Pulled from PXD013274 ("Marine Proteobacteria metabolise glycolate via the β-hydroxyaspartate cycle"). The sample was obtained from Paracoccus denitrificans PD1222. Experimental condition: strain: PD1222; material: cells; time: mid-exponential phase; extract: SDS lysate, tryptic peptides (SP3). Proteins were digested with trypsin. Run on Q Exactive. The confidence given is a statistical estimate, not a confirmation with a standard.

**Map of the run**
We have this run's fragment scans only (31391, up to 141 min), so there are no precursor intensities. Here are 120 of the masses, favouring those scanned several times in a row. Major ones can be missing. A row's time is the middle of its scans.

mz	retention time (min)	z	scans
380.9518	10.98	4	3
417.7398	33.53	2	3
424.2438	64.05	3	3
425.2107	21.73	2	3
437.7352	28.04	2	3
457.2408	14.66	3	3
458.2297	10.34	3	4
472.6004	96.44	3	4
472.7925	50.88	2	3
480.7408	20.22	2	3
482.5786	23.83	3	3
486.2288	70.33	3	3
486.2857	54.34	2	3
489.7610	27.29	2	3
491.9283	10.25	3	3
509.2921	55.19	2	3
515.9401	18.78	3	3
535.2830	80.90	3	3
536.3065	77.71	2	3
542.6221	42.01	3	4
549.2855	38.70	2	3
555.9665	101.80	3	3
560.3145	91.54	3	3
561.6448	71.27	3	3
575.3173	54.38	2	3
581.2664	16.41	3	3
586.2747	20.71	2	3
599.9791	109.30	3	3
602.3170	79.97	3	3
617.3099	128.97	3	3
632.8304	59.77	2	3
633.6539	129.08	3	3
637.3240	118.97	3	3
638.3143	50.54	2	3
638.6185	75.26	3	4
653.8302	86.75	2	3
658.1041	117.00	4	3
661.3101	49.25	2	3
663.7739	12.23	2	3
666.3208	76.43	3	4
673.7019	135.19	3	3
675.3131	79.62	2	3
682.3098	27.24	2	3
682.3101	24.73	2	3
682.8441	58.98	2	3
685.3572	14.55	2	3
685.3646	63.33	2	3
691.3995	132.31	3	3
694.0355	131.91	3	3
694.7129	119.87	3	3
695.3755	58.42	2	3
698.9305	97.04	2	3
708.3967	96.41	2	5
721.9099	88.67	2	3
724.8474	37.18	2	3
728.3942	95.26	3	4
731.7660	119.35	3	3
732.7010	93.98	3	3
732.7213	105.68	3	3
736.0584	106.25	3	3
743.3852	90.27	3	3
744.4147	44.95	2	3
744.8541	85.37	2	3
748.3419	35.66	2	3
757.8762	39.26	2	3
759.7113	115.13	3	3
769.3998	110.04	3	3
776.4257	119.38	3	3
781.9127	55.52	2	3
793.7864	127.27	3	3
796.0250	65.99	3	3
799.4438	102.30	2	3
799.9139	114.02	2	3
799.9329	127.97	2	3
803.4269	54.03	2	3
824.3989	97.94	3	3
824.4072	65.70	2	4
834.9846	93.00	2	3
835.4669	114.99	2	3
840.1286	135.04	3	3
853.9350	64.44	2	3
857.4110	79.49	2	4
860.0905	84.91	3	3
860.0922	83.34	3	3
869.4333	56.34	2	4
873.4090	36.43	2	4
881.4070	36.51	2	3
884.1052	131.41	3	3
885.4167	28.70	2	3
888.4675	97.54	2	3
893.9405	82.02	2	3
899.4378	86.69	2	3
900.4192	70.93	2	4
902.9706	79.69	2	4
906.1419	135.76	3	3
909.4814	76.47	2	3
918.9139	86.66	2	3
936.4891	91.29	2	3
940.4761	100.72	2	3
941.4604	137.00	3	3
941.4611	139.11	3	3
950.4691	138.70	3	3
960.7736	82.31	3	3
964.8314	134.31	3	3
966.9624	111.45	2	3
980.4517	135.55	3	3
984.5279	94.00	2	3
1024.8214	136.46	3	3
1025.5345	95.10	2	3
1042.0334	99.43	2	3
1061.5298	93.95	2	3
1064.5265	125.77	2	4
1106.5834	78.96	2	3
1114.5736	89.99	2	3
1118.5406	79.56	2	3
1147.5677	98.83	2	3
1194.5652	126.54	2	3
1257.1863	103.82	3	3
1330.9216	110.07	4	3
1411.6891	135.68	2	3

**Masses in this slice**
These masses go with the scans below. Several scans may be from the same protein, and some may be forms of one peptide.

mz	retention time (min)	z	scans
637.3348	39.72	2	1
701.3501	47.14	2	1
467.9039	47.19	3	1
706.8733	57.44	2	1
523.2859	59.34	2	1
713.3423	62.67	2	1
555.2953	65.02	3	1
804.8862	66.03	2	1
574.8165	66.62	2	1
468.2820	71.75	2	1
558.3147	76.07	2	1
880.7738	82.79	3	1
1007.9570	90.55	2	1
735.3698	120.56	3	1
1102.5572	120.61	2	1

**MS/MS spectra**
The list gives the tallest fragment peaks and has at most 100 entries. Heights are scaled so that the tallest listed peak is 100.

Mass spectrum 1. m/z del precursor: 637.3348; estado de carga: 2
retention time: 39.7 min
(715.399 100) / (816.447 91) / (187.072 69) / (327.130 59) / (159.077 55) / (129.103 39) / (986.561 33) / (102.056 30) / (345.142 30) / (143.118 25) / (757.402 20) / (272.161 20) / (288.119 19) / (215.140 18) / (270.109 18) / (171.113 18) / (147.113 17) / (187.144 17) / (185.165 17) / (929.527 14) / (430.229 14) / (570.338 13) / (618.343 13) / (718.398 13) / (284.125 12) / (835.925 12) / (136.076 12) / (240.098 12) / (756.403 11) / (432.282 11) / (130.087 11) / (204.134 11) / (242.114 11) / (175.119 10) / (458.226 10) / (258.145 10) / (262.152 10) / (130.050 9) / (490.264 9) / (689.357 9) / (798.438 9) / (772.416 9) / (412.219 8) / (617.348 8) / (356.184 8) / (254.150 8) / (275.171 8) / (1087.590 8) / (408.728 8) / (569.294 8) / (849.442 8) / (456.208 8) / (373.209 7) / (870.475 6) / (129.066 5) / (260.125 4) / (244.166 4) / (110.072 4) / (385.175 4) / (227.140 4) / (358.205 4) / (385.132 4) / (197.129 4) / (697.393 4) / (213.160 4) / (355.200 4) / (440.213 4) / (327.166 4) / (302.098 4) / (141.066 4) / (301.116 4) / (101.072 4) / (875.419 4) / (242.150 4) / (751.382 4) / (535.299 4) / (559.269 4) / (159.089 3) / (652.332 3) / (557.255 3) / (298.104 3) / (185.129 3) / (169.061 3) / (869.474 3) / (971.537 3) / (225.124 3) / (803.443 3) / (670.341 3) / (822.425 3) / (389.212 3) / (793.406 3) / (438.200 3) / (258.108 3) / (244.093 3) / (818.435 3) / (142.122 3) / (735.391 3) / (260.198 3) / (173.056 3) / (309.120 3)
Assignments: y1 147.11 | y2 260.20 | y4 432.28 | y6 618.34 | y7 715.40 | y7²⁺ 358.21 | y8 816.45 | y8²⁺ 408.73 | y9 929.53 | y10 986.56 | y11 1087.59 | b2 187.07 | b3 288.12 | b4 345.14 | b5 458.23 | b6 559.27 | y1-H2O 129.10 | y1-NH3 130.09 | y7-H2O 697.39 | y8-H2O 798.44 | y11-H2O²⁺ 535.30 | b2-H2O 169.06 | b3-H2O 270.11 | b4-H2O 327.13 | b5-H2O 440.21 | a2 159.08 | a3 260.13 | a5 430.23 | int. GI-CO 143.12 | int. GI 171.11 | int. AL 185.13 | int. IT-CO 187.14 | int. IT-H2O 197.13 | int. IT 215.14 | int. TGI-H2O 254.15 | int. TGI 272.16 | int. PGE 284.13 | int. TGIT 373.21 | int. TPGE 385.18 | int. PGETA 456.21 | int. PGETAL 569.29 | imm(E) 102.06
Peptide matches:
* DATGITPGETALK: 99%

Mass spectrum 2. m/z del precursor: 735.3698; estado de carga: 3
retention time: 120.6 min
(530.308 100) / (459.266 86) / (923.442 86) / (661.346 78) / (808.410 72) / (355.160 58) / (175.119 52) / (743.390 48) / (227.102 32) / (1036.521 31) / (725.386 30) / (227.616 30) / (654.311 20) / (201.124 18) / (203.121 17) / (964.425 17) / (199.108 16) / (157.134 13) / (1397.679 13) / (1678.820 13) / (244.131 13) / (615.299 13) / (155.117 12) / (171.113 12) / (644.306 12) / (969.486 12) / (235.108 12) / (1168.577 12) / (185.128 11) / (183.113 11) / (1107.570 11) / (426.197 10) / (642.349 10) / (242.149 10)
Assignments: y1 175.12 | y4 459.27 | y5 530.31 | y6 661.35 | y7 808.41 | y8 923.44 | y9 1036.52 | y10 1107.57 | b2 171.11 | b7 642.35 | b8 743.39 | b10 969.49 | b12 1168.58 | y6-NH3 644.31 | b8-H2O 725.39 | int. AL-CO 157.13 | int. LS-H2O 183.11 | int. AL 185.13 | int. TP 199.11 | int. LS 201.12 | int. PE 227.10 | int. PEQ 355.16 | int. PEQA 426.20 | int. PEQALD 654.31
Peptide matches:
* LGLSGDVTPEQALDFMAGQVR: 99%

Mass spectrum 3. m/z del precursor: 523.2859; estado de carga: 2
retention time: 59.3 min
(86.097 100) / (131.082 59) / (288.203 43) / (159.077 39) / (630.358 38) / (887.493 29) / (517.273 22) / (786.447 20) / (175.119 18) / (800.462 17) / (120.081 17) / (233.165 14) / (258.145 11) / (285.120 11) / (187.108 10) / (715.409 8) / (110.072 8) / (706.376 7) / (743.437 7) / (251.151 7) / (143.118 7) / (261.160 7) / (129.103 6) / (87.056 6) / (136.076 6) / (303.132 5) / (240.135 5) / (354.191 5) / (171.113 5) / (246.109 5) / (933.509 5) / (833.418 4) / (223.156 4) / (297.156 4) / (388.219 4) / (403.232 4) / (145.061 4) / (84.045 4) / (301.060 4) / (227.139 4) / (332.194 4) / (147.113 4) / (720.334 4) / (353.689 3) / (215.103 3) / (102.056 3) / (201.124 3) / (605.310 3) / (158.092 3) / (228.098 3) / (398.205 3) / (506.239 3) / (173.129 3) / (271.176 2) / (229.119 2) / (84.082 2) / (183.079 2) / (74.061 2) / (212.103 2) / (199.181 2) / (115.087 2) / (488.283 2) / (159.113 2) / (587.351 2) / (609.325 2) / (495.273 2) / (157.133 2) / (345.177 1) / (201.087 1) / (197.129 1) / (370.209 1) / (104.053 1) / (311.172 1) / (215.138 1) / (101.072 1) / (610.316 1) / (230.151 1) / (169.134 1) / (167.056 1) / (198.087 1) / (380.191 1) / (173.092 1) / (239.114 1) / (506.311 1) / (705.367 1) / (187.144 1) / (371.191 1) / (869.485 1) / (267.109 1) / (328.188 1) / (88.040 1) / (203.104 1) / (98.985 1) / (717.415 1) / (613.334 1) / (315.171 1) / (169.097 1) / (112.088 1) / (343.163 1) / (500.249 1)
Assignments: y1 175.12 | y2 288.20 | y3 403.23 | y4 517.27 | y5 630.36 | y6 743.44 | y7 800.46 | y8 887.49 | b2 159.08 | b3 246.11 | b4 303.13 | y1-NH3 158.09 | y2-NH3 271.18 | y4-NH3 500.25 | y5-NH3 613.33 | y8-H2O 869.49 | b3-H2O 228.10 | b4-H2O 285.12 | b5-H2O 398.21 | a2 131.08 | int. GL-CO 143.12 | int. SG 145.06 | int. GL 171.11 | int. DL-CO 201.12 | int. DL 229.12 | int. SGL-H2O 240.14 | int. SGL 258.15 | int. LND 343.16 | imm(L/I) 86.10 | imm(N) 87.06 | imm(D) 88.04 | imm(R-NH3) 112.09
Peptide matches:
* SASGLLNDLR: 99%
Further peaks fit a co-eluting peptide: DVLDVAMER, 2+, precursor 524.26. Ions: b2 215.10 | b3 328.19 | y4 506.24 | y5 605.31 | y6 720.33 | y7 833.42

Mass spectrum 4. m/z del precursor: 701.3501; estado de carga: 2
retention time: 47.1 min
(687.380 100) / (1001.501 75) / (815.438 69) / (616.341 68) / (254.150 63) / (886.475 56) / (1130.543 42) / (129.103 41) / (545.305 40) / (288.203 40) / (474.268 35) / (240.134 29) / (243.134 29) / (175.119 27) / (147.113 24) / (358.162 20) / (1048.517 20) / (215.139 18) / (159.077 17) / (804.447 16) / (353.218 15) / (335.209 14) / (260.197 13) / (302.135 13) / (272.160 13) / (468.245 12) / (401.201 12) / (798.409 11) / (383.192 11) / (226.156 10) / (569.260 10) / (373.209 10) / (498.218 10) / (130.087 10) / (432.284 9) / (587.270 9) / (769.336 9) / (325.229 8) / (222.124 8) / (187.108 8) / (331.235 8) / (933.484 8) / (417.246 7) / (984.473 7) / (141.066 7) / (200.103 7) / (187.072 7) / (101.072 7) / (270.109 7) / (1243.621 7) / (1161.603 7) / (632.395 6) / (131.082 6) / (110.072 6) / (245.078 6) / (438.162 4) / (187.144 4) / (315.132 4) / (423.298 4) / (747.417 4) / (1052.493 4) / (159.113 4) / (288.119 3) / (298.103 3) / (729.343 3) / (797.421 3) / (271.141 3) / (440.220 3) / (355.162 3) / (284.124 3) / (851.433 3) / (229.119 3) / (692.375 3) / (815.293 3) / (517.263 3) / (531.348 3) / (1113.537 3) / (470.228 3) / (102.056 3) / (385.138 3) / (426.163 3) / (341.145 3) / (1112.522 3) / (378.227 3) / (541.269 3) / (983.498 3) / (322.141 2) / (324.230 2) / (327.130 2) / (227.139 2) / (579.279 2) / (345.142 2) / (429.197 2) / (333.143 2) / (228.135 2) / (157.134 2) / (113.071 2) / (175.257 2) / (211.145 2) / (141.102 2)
Assignments: y1 175.12 | y2 288.20 | y3 417.25 | y4 474.27 | y5 545.31 | y6 616.34 | y7 687.38 | y8 815.44 | y9 886.48 | y10 1001.50 | y11 1130.54 | y12 1243.62 | b2 159.08 | b3 272.16 | b4 401.20 | b6 587.27 | y8-H2O 797.42 | y8-NH3 798.41 | y10-H2O 983.50 | y10-NH3 984.47 | b2-H2O 141.07 | b3-H2O 254.15 | b4-H2O 383.19 | b5-H2O 498.22 | b6-H2O 569.26 | b8-NH3 769.34 | a2 131.08 | a4 373.21 | int. DA 187.07 | int. TL-CO 187.14 | int. AQ 200.10 | int. TL 215.14 | int. LE 243.13 | int. ED 245.08 | int. AQA 271.14 | int. DAQ 315.13 | int. LED 358.16 | int. LEDA 429.20 | imm(Q) 101.07 | imm(E) 102.06
Peptide matches:
* GTLEDAQAAAGEIR: 99%

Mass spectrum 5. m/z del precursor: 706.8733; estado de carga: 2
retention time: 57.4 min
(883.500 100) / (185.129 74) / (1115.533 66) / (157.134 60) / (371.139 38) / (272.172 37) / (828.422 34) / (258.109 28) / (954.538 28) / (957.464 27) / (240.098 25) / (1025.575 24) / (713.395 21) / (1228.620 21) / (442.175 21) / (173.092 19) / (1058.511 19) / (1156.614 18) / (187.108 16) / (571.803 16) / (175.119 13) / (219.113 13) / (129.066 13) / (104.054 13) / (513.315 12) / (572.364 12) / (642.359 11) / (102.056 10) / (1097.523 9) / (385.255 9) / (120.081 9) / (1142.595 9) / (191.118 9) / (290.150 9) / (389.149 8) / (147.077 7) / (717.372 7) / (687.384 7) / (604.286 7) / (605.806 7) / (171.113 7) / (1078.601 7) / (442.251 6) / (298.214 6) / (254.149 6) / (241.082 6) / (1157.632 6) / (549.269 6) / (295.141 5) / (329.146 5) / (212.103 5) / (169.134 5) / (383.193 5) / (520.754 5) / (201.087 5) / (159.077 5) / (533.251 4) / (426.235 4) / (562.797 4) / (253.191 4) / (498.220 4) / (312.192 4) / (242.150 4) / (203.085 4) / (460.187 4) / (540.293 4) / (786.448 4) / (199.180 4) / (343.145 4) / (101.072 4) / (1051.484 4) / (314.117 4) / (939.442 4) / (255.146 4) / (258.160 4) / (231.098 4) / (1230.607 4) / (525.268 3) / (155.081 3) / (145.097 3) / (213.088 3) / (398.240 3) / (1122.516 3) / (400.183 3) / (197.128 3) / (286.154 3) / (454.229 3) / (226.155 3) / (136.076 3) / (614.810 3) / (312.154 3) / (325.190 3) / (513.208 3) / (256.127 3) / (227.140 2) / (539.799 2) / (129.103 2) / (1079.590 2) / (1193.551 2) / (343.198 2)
Assignments: y1 175.12 | y2 272.17 | y3 385.26 | y4 513.32 | y5 642.36 | y6 713.40 | y7 828.42 | y8 957.46 | y9 1058.51 | y10 1115.53 | y11 1228.62 | y11²⁺ 614.81 | b2 185.13 | b3 298.21 | y2-NH3 255.15 | y9-H2O²⁺ 520.75 | y10-H2O 1097.52 | y10-H2O²⁺ 549.27 | y11-H2O²⁺ 605.81 | a2 157.13 | int. AEQ 329.15 | imm(Q) 101.07 | imm(E) 102.06
Peptide matches:
* ALLGTEDAEQLPR: 99%
Further peaks fit a co-eluting peptide: EQMAAPVDAAALAR, 2+, precursor 707.36. Ions: b2 258.11 | b3 389.15 | b4 460.19 | y7 687.38 | y8 786.45 | y9 883.50 | y10 954.54 | y11 1025.58 | y12 1156.61

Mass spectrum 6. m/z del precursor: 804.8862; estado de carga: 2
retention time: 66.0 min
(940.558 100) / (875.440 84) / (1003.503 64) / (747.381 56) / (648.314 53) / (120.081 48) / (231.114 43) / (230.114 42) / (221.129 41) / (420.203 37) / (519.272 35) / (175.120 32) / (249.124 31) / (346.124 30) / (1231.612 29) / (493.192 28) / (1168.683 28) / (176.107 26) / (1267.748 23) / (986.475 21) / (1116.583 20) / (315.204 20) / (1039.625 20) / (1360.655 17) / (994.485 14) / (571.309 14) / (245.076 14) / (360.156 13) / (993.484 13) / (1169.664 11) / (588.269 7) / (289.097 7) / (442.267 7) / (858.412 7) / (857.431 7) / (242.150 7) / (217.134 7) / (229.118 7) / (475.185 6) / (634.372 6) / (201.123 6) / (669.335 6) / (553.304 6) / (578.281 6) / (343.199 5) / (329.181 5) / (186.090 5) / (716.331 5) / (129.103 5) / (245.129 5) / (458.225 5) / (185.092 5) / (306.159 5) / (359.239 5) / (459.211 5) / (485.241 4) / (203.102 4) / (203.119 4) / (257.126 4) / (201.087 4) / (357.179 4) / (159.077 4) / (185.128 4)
Assignments: y1 175.12 | y2 306.16 | y3 420.20 | y4 519.27 | y5 648.31 | y6 747.38 | y7 875.44 | y8 1003.50 | y9 1116.58 | y10 1231.61 | y11 1360.66 | b2 249.12 | b4 493.19 | y7-H2O 857.43 | y7-NH3 858.41 | y8-NH3 986.48 | b2-H2O 231.11 | b3-H2O 360.16 | b4-H2O 475.19 | b5-H2O 588.27 | b6-H2O 716.33 | a2 221.13 | int. DL-CO 201.12 | int. DL 229.12 | int. LQ 242.15 | int. ED 245.08 | int. QQ 257.13 | int. TED 346.12 | int. DLQ 357.18 | int. TEDL 459.21 | imm(F) 120.08
Peptide matches:
* FTEDLQQVEVNMR: 99%

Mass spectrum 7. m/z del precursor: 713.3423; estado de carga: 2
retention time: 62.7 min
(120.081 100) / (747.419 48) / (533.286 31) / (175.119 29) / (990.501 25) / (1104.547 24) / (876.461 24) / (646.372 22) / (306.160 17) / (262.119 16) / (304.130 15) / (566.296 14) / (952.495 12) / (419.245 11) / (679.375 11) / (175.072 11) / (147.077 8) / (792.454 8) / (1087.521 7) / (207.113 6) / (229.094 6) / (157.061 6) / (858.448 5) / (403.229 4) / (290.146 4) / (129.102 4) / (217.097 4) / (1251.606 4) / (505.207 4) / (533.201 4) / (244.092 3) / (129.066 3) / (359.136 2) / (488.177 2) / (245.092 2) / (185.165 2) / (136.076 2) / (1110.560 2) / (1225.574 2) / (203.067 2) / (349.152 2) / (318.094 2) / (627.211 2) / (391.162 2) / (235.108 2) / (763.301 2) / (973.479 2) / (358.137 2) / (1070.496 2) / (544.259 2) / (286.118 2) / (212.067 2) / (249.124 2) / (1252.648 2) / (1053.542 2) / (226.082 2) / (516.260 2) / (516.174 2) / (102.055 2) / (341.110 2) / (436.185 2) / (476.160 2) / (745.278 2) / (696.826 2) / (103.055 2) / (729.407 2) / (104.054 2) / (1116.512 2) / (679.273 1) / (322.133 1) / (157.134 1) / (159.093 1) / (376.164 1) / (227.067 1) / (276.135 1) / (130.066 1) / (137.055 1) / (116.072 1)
Assignments: y1 175.12 | y2 306.16 | y3 419.25 | y4 533.29 | y5 646.37 | y6 747.42 | y7 876.46 | y8 990.50 | y9 1104.55 | y10 1251.61 | b2 175.07 | b4 436.19 | b6 679.27 | y4-NH3 516.26 | y6-H2O 729.41 | y7-H2O 858.45 | y8-NH3 973.48 | y9-NH3 1087.52 | y9-NH3²⁺ 544.26 | b2-H2O 157.06 | b3-H2O 304.13 | b5-NH3 533.20 | a2 147.08 | int. SF-CO 207.11 | int. SF-H2O 217.10 | int. NE-H2O 226.08 | int. NN 229.09 | int. SF 235.11 | int. NE 244.09 | int. FN 262.12 | int. SFN 349.15 | int. NNE 358.14 | int. FNN 376.16 | int. FNNE 505.21 | imm(E) 102.06 | imm(M) 104.05 | imm(F) 120.08
Peptide matches:
* SSFNNETINLMR: 99%
Further peaks fit a co-eluting peptide: SDDGTC[Carbamidomethyl]ILYIDR, 2+, precursor 714.33. Ions: b2 203.07 | y2 290.15 | b3 318.09 | y3 403.23 | b5 476.16 | y4 566.30 | y5 679.38 | y7 952.50 | y8 1053.54 | y9 1110.56

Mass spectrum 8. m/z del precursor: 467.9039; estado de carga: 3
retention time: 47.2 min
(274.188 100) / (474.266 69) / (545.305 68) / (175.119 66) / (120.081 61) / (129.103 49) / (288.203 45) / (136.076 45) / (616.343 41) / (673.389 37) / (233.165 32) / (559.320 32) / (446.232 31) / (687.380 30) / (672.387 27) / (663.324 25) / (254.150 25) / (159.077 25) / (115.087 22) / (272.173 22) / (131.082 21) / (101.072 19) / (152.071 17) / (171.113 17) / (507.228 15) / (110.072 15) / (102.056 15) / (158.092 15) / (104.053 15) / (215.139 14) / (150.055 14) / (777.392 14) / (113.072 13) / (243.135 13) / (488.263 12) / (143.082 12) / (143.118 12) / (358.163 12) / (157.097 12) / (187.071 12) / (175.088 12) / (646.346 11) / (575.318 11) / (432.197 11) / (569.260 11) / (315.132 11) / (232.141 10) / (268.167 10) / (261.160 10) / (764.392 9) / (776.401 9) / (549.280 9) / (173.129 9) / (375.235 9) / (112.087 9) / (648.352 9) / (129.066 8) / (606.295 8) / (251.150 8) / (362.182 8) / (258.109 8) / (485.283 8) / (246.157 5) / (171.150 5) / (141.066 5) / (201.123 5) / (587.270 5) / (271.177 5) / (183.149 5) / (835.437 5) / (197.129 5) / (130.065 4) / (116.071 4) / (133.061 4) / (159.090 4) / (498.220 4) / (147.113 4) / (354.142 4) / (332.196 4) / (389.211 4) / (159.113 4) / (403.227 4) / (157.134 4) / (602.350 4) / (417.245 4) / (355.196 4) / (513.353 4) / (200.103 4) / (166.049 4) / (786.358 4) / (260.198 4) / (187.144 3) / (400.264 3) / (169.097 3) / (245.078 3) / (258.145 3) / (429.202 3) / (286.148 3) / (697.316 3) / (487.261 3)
The same neutral mass as scan 4, in a different charge state and at about the same time. Recurring here: scan 4's b6, y1, y2, y3, y4, y5, y6 and y7.
Assignments: y1 175.12 | y2 288.20 | y3 417.25 | y4 474.27 | y5 545.31 | y6 616.34 | y7 687.38 | b2 159.08 | b6 587.27 | b8 786.36 | y1-NH3 158.09 | y2-NH3 271.18 | b2-H2O 141.07 | b3-H2O 254.15 | b5-H2O 498.22 | b6-H2O 569.26 | b7-H2O 697.32 | a2 131.08 | int. AAG 200.10 | int. AGE 258.11 | int. DAQ 315.13 | int. LED 358.16 | int. LEDA 429.20 | imm(Q) 101.07 | imm(E) 102.06 | imm(R-NH3) 112.09
Peptide matches:
* GTLEDAQAAAGEIR: 99%

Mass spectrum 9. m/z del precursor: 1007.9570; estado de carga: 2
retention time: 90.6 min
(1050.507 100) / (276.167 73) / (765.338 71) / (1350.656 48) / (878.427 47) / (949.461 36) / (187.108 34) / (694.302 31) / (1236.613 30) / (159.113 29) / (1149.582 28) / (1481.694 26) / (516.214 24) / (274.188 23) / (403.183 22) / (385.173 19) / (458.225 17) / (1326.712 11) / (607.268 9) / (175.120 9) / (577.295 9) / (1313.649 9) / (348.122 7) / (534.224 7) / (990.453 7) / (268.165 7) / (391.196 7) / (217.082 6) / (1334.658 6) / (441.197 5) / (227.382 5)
Assignments: y1 175.12 | y2 276.17 | y3 391.20 | y5 607.27 | y6 694.30 | y7 765.34 | y8 878.43 | y9 949.46 | y10 1050.51 | y11 1149.58 | y12 1236.61 | y13 1350.66 | y14 1481.69 | b2 187.11 | b4 403.18 | b5 534.22 | b4-H2O 385.17 | b5-H2O 516.21 | a2 159.11 | int. TD 217.08 | int. TDM 348.12
Peptide matches:
* SVTDMMNSVTAIASSEDTR: 99%

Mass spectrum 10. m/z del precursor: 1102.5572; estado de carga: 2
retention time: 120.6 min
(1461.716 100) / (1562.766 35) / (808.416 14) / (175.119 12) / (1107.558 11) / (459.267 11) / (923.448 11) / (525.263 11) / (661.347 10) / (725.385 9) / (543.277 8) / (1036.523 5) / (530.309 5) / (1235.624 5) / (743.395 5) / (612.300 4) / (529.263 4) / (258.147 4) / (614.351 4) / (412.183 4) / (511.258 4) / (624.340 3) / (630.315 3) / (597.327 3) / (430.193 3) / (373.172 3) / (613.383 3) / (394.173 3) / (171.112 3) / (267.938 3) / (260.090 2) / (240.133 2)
The same neutral mass as scan 2, in a different charge state and at about the same time. The peaks in common include scan 2's y1, y4, y5, y6, y7, y8, y9 and y10.
Assignments: y1 175.12 | y4 459.27 | y5 530.31 | y6 661.35 | y7 808.42 | y8 923.45 | y9 1036.52 | y10 1107.56 | y11 1235.62 | y13 1461.72 | y14 1562.77 | b2 171.11 | b6 543.28 | b8 743.40 | b6-H2O 525.26 | b7-H2O 624.34 | b8-H2O 725.39 | int. GLS-H2O 240.13 | int. GLS 258.15 | int. SGD 260.09 | int. LSGD 373.17
Peptide matches:
* LGLSGDVTPEQALDFMAGQVR: 98%

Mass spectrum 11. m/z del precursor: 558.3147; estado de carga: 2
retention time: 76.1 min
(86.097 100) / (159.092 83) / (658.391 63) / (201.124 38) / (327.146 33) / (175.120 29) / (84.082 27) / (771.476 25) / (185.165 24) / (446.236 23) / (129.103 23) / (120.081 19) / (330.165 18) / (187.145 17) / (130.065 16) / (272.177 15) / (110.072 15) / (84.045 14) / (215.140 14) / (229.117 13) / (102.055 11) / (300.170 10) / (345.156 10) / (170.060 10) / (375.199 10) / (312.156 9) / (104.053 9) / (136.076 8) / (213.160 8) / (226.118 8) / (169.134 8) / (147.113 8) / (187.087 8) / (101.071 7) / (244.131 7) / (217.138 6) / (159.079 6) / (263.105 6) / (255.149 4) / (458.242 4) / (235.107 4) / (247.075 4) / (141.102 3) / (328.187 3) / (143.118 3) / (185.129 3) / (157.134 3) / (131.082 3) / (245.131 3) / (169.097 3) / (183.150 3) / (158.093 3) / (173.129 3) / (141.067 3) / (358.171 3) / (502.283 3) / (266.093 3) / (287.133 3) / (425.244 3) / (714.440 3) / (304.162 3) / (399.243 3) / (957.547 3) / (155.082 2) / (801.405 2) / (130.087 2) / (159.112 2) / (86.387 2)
Assignments: y1 175.12 | y2 304.16 | y3 375.20 | y4 446.24 | y6 658.39 | y7 771.48 | y8 957.55 | b2 159.08 | b3 345.16 | b4 458.24 | y1-NH3 158.09 | y2-NH3 287.13 | y3-NH3 358.17 | b2-H2O 141.07 | b3-H2O 327.15 | a2 131.08 | int. LA-CO 157.13 | int. LA 185.13 | int. IV-CO 185.17 | int. IV 213.16 | int. WI-CO 272.18 | int. WI 300.17 | int. WIV 399.24 | imm(E-H2O) 84.05 | imm(L/I) 86.10 | imm(E) 102.06 | imm(W) 159.09
Peptide matches:
* GTWIVLAAER: 99%

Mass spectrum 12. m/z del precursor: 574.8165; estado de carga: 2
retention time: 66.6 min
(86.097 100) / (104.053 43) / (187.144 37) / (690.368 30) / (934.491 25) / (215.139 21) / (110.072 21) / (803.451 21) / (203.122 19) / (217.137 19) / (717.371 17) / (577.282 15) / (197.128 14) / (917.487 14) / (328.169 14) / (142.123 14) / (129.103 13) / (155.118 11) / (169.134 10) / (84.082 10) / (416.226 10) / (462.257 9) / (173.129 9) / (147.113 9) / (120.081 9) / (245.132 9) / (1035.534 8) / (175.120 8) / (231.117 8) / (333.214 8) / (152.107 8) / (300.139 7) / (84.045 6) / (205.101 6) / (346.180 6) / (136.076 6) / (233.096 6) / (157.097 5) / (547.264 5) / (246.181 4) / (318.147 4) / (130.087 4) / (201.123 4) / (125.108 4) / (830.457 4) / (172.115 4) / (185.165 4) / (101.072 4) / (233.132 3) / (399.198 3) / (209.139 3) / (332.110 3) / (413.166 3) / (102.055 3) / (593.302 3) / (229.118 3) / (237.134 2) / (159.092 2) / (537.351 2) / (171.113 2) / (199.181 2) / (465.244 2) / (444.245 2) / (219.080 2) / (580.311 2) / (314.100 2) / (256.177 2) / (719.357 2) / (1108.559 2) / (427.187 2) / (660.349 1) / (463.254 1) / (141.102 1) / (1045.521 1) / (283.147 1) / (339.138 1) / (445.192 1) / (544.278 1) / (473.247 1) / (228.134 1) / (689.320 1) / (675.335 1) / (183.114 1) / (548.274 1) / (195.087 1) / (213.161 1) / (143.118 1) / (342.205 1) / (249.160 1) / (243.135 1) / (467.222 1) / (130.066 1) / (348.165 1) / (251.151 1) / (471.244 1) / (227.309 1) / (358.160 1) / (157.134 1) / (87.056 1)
Assignments: y1 147.11 | y2 246.18 | y3 333.21 | y4 462.26 | y5 577.28 | y6 690.37 | y7 803.45 | y8 934.49 | y9 1035.53 | b2 215.14 | b3 346.18 | y1-H2O 129.10 | y1-NH3 130.09 | y4-H2O 444.25 | b2-H2O 197.13 | b3-H2O 328.17 | a2 187.14 | int. ID-CO 201.12 | int. TM-CO 205.10 | int. ML-CO 217.14 | int. ID 229.12 | int. TM 233.10 | int. ML 245.13 | int. DES-H2O 314.10 | int. DES 332.11 | int. LID 342.21 | int. IDE 358.16 | int. IDES 445.19 | int. LIDE 471.24 | int. MLID 473.25 | imm(E-H2O) 84.05 | imm(K-NH3) 84.08 | imm(L/I) 86.10 | imm(E) 102.06 | imm(M) 104.05
Peptide matches:
* LTMLIDESVK: 99%
Further peaks fit a co-eluting peptide: HVEVQLLGDGHGGLYHLYER, 4+, precursor 573.79. Ions: y1 175.12 | b2 237.13 | b4 465.24 | y4 580.31 | b5 593.30 | y5 717.37

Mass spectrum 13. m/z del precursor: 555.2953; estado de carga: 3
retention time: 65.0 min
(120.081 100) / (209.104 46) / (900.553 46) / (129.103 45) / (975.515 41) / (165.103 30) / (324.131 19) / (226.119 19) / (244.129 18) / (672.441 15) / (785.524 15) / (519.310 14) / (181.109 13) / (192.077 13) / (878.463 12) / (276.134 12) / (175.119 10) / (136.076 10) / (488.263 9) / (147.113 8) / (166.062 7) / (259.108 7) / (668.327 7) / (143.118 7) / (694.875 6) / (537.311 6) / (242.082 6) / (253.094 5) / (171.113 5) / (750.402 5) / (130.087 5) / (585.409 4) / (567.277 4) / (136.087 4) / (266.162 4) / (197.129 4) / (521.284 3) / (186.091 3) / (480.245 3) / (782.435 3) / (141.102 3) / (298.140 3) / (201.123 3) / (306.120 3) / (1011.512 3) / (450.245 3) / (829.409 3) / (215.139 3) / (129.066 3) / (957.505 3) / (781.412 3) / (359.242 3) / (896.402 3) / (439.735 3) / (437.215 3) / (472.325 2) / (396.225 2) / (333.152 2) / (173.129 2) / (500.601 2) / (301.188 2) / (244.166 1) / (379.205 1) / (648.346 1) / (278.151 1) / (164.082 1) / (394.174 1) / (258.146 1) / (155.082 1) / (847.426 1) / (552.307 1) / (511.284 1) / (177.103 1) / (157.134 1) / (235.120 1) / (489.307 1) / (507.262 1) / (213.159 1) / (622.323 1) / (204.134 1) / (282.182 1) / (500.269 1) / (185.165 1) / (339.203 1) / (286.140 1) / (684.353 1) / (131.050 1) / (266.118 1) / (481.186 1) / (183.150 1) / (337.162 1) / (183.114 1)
Assignments: y1 147.11 | y4 480.25 | y5 567.28 | y6 668.33 | y7 781.41 | y8 878.46 | y8²⁺ 439.74 | y9 975.52 | y9²⁺ 488.26 | y10²⁺ 552.31 | b2 276.13 | b3 333.15 | y1-H2O 129.10 | y1-NH3 130.09 | y2-H2O 258.15 | y9-H2O 957.51 | b2-NH3 259.11 | int. GLD 286.14 | imm(F) 120.08
Peptide matches:
* FQGLDKPPLTSFGEK: 99%
Further peaks fit a co-eluting peptide: AHDLSILALR, 2+, precursor 554.83. Ions: y1 175.12 | b2 209.10 | b3 324.13 | y3 359.24 | b4 437.22 | y4 472.33 | y5 585.41 | y6 672.44 | y7 785.52 | y8 900.55

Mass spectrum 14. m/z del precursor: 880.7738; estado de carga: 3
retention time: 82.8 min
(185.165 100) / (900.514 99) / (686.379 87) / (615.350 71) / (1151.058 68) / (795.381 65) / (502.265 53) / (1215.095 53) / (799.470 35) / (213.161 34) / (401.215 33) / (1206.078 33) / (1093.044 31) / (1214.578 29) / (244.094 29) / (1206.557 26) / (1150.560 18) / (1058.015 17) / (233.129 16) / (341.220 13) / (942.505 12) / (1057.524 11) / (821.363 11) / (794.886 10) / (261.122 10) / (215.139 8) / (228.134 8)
Assignments: y3 401.22 | y4 502.27 | y5 615.35 | y6 686.38 | y7 799.47 | y8 900.51 | y16²⁺ 942.51 | y18²⁺ 1057.52 | y19²⁺ 1093.04 | y20²⁺ 1150.56 | y21²⁺ 1214.58 | b2 213.16 | b3 341.22 | b14²⁺ 821.36 | y21-NH3²⁺ 1206.08 | a2 185.17 | int. TL 215.14 | int. VQ 228.13 | int. QD 244.09
Peptide matches:
* IVQDADDQDRVEQEVTLALTPER: 99%

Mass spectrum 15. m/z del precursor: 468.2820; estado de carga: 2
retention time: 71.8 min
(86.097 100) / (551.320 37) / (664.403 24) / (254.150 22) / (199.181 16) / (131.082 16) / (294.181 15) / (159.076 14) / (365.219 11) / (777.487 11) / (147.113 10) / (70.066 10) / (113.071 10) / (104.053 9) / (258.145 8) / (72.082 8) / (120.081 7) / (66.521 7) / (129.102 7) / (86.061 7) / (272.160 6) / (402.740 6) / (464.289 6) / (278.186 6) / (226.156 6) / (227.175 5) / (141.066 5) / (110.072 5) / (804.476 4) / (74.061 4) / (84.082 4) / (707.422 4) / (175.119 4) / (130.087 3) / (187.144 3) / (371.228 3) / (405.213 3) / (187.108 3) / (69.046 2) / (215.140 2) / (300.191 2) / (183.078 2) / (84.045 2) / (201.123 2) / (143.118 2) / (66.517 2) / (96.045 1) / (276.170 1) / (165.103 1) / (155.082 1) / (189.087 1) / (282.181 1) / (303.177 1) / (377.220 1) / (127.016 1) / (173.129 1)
Assignments: y1 147.11 | y2 294.18 | y3 365.22 | y4 464.29 | y5 551.32 | y6 664.40 | y7 777.49 | b2 159.08 | b3 272.16 | y1-H2O 129.10 | y1-NH3 130.09 | y2-H2O 276.17 | b2-H2O 141.07 | b3-H2O 254.15 | a2 131.08 | int. IS-CO 173.13 | int. SV 187.11 | int. TL-CO 187.14 | int. LI-CO 199.18 | int. IS 201.12 | int. TL 215.14 | int. LI 227.18 | int. SVA 258.15 | int. ISV-H2O 282.18 | int. ISV 300.19 | int. ISVA 371.23 | int. SVAF 405.21 | imm(V) 72.08 | imm(T) 74.06 | imm(K-NH3) 84.08 | imm(L/I) 86.10 | imm(F) 120.08
Peptide matches:
* GTLISVAFK: 99%

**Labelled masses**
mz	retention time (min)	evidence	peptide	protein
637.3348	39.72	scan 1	DATGITPGETALK	Mammalian cell entry related domain protein (A1B5I5)
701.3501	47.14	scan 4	GTLEDAQAAAGEIR	Mammalian cell entry related domain protein (A1B5I5)
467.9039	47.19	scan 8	GTLEDAQAAAGEIR	Mammalian cell entry related domain protein (A1B5I5)
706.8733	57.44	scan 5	ALLGTEDAEQLPR	Mammalian cell entry related domain protein (A1B5I5)
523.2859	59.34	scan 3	SASGLLNDLR	Mammalian cell entry related domain protein (A1B5I5)
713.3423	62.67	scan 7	SSFNNETINLMR	Mammalian cell entry related domain protein (A1B5I5)
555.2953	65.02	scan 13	FQGLDKPPLTSFGEK	Mammalian cell entry related domain protein (A1B5I5)
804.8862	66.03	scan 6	FTEDLQQVEVNMR	Mammalian cell entry related domain protein (A1B5I5)
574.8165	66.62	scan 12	LTMLIDESVK	Mammalian cell entry related domain protein (A1B5I5)
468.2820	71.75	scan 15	GTLISVAFK	Mammalian cell entry related domain protein (A1B5I5)
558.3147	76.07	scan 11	GTWIVLAAER	Mammalian cell entry related domain protein (A1B5I5)
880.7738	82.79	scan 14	IVQDADDQDRVEQEVTLALTPER	Mammalian cell entry related domain protein (A1B5I5)
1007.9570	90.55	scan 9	SVTDMMNSVTAIASSEDTR	Mammalian cell entry related domain protein (A1B5I5)
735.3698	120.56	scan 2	LGLSGDVTPEQALDFMAGQVR	Mammalian cell entry related domain protein (A1B5I5)
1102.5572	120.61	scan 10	LGLSGDVTPEQALDFMAGQVR	Mammalian cell entry related domain protein (A1B5I5)

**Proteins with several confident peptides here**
- Scans 1, 2, 3, 4, 5, 6, 7, 8, 9, 10, 11, 12, 13, 14 and 15: 13 peptides of Mammalian cell entry related domain protein (Pden_2692, A1B5I5). These scans cover residues 58-79, 93-105, 159-183, 306-315, 340-383, 457-475, 483-496, 567-579, 587-596 and 650-661 of its 688 residues.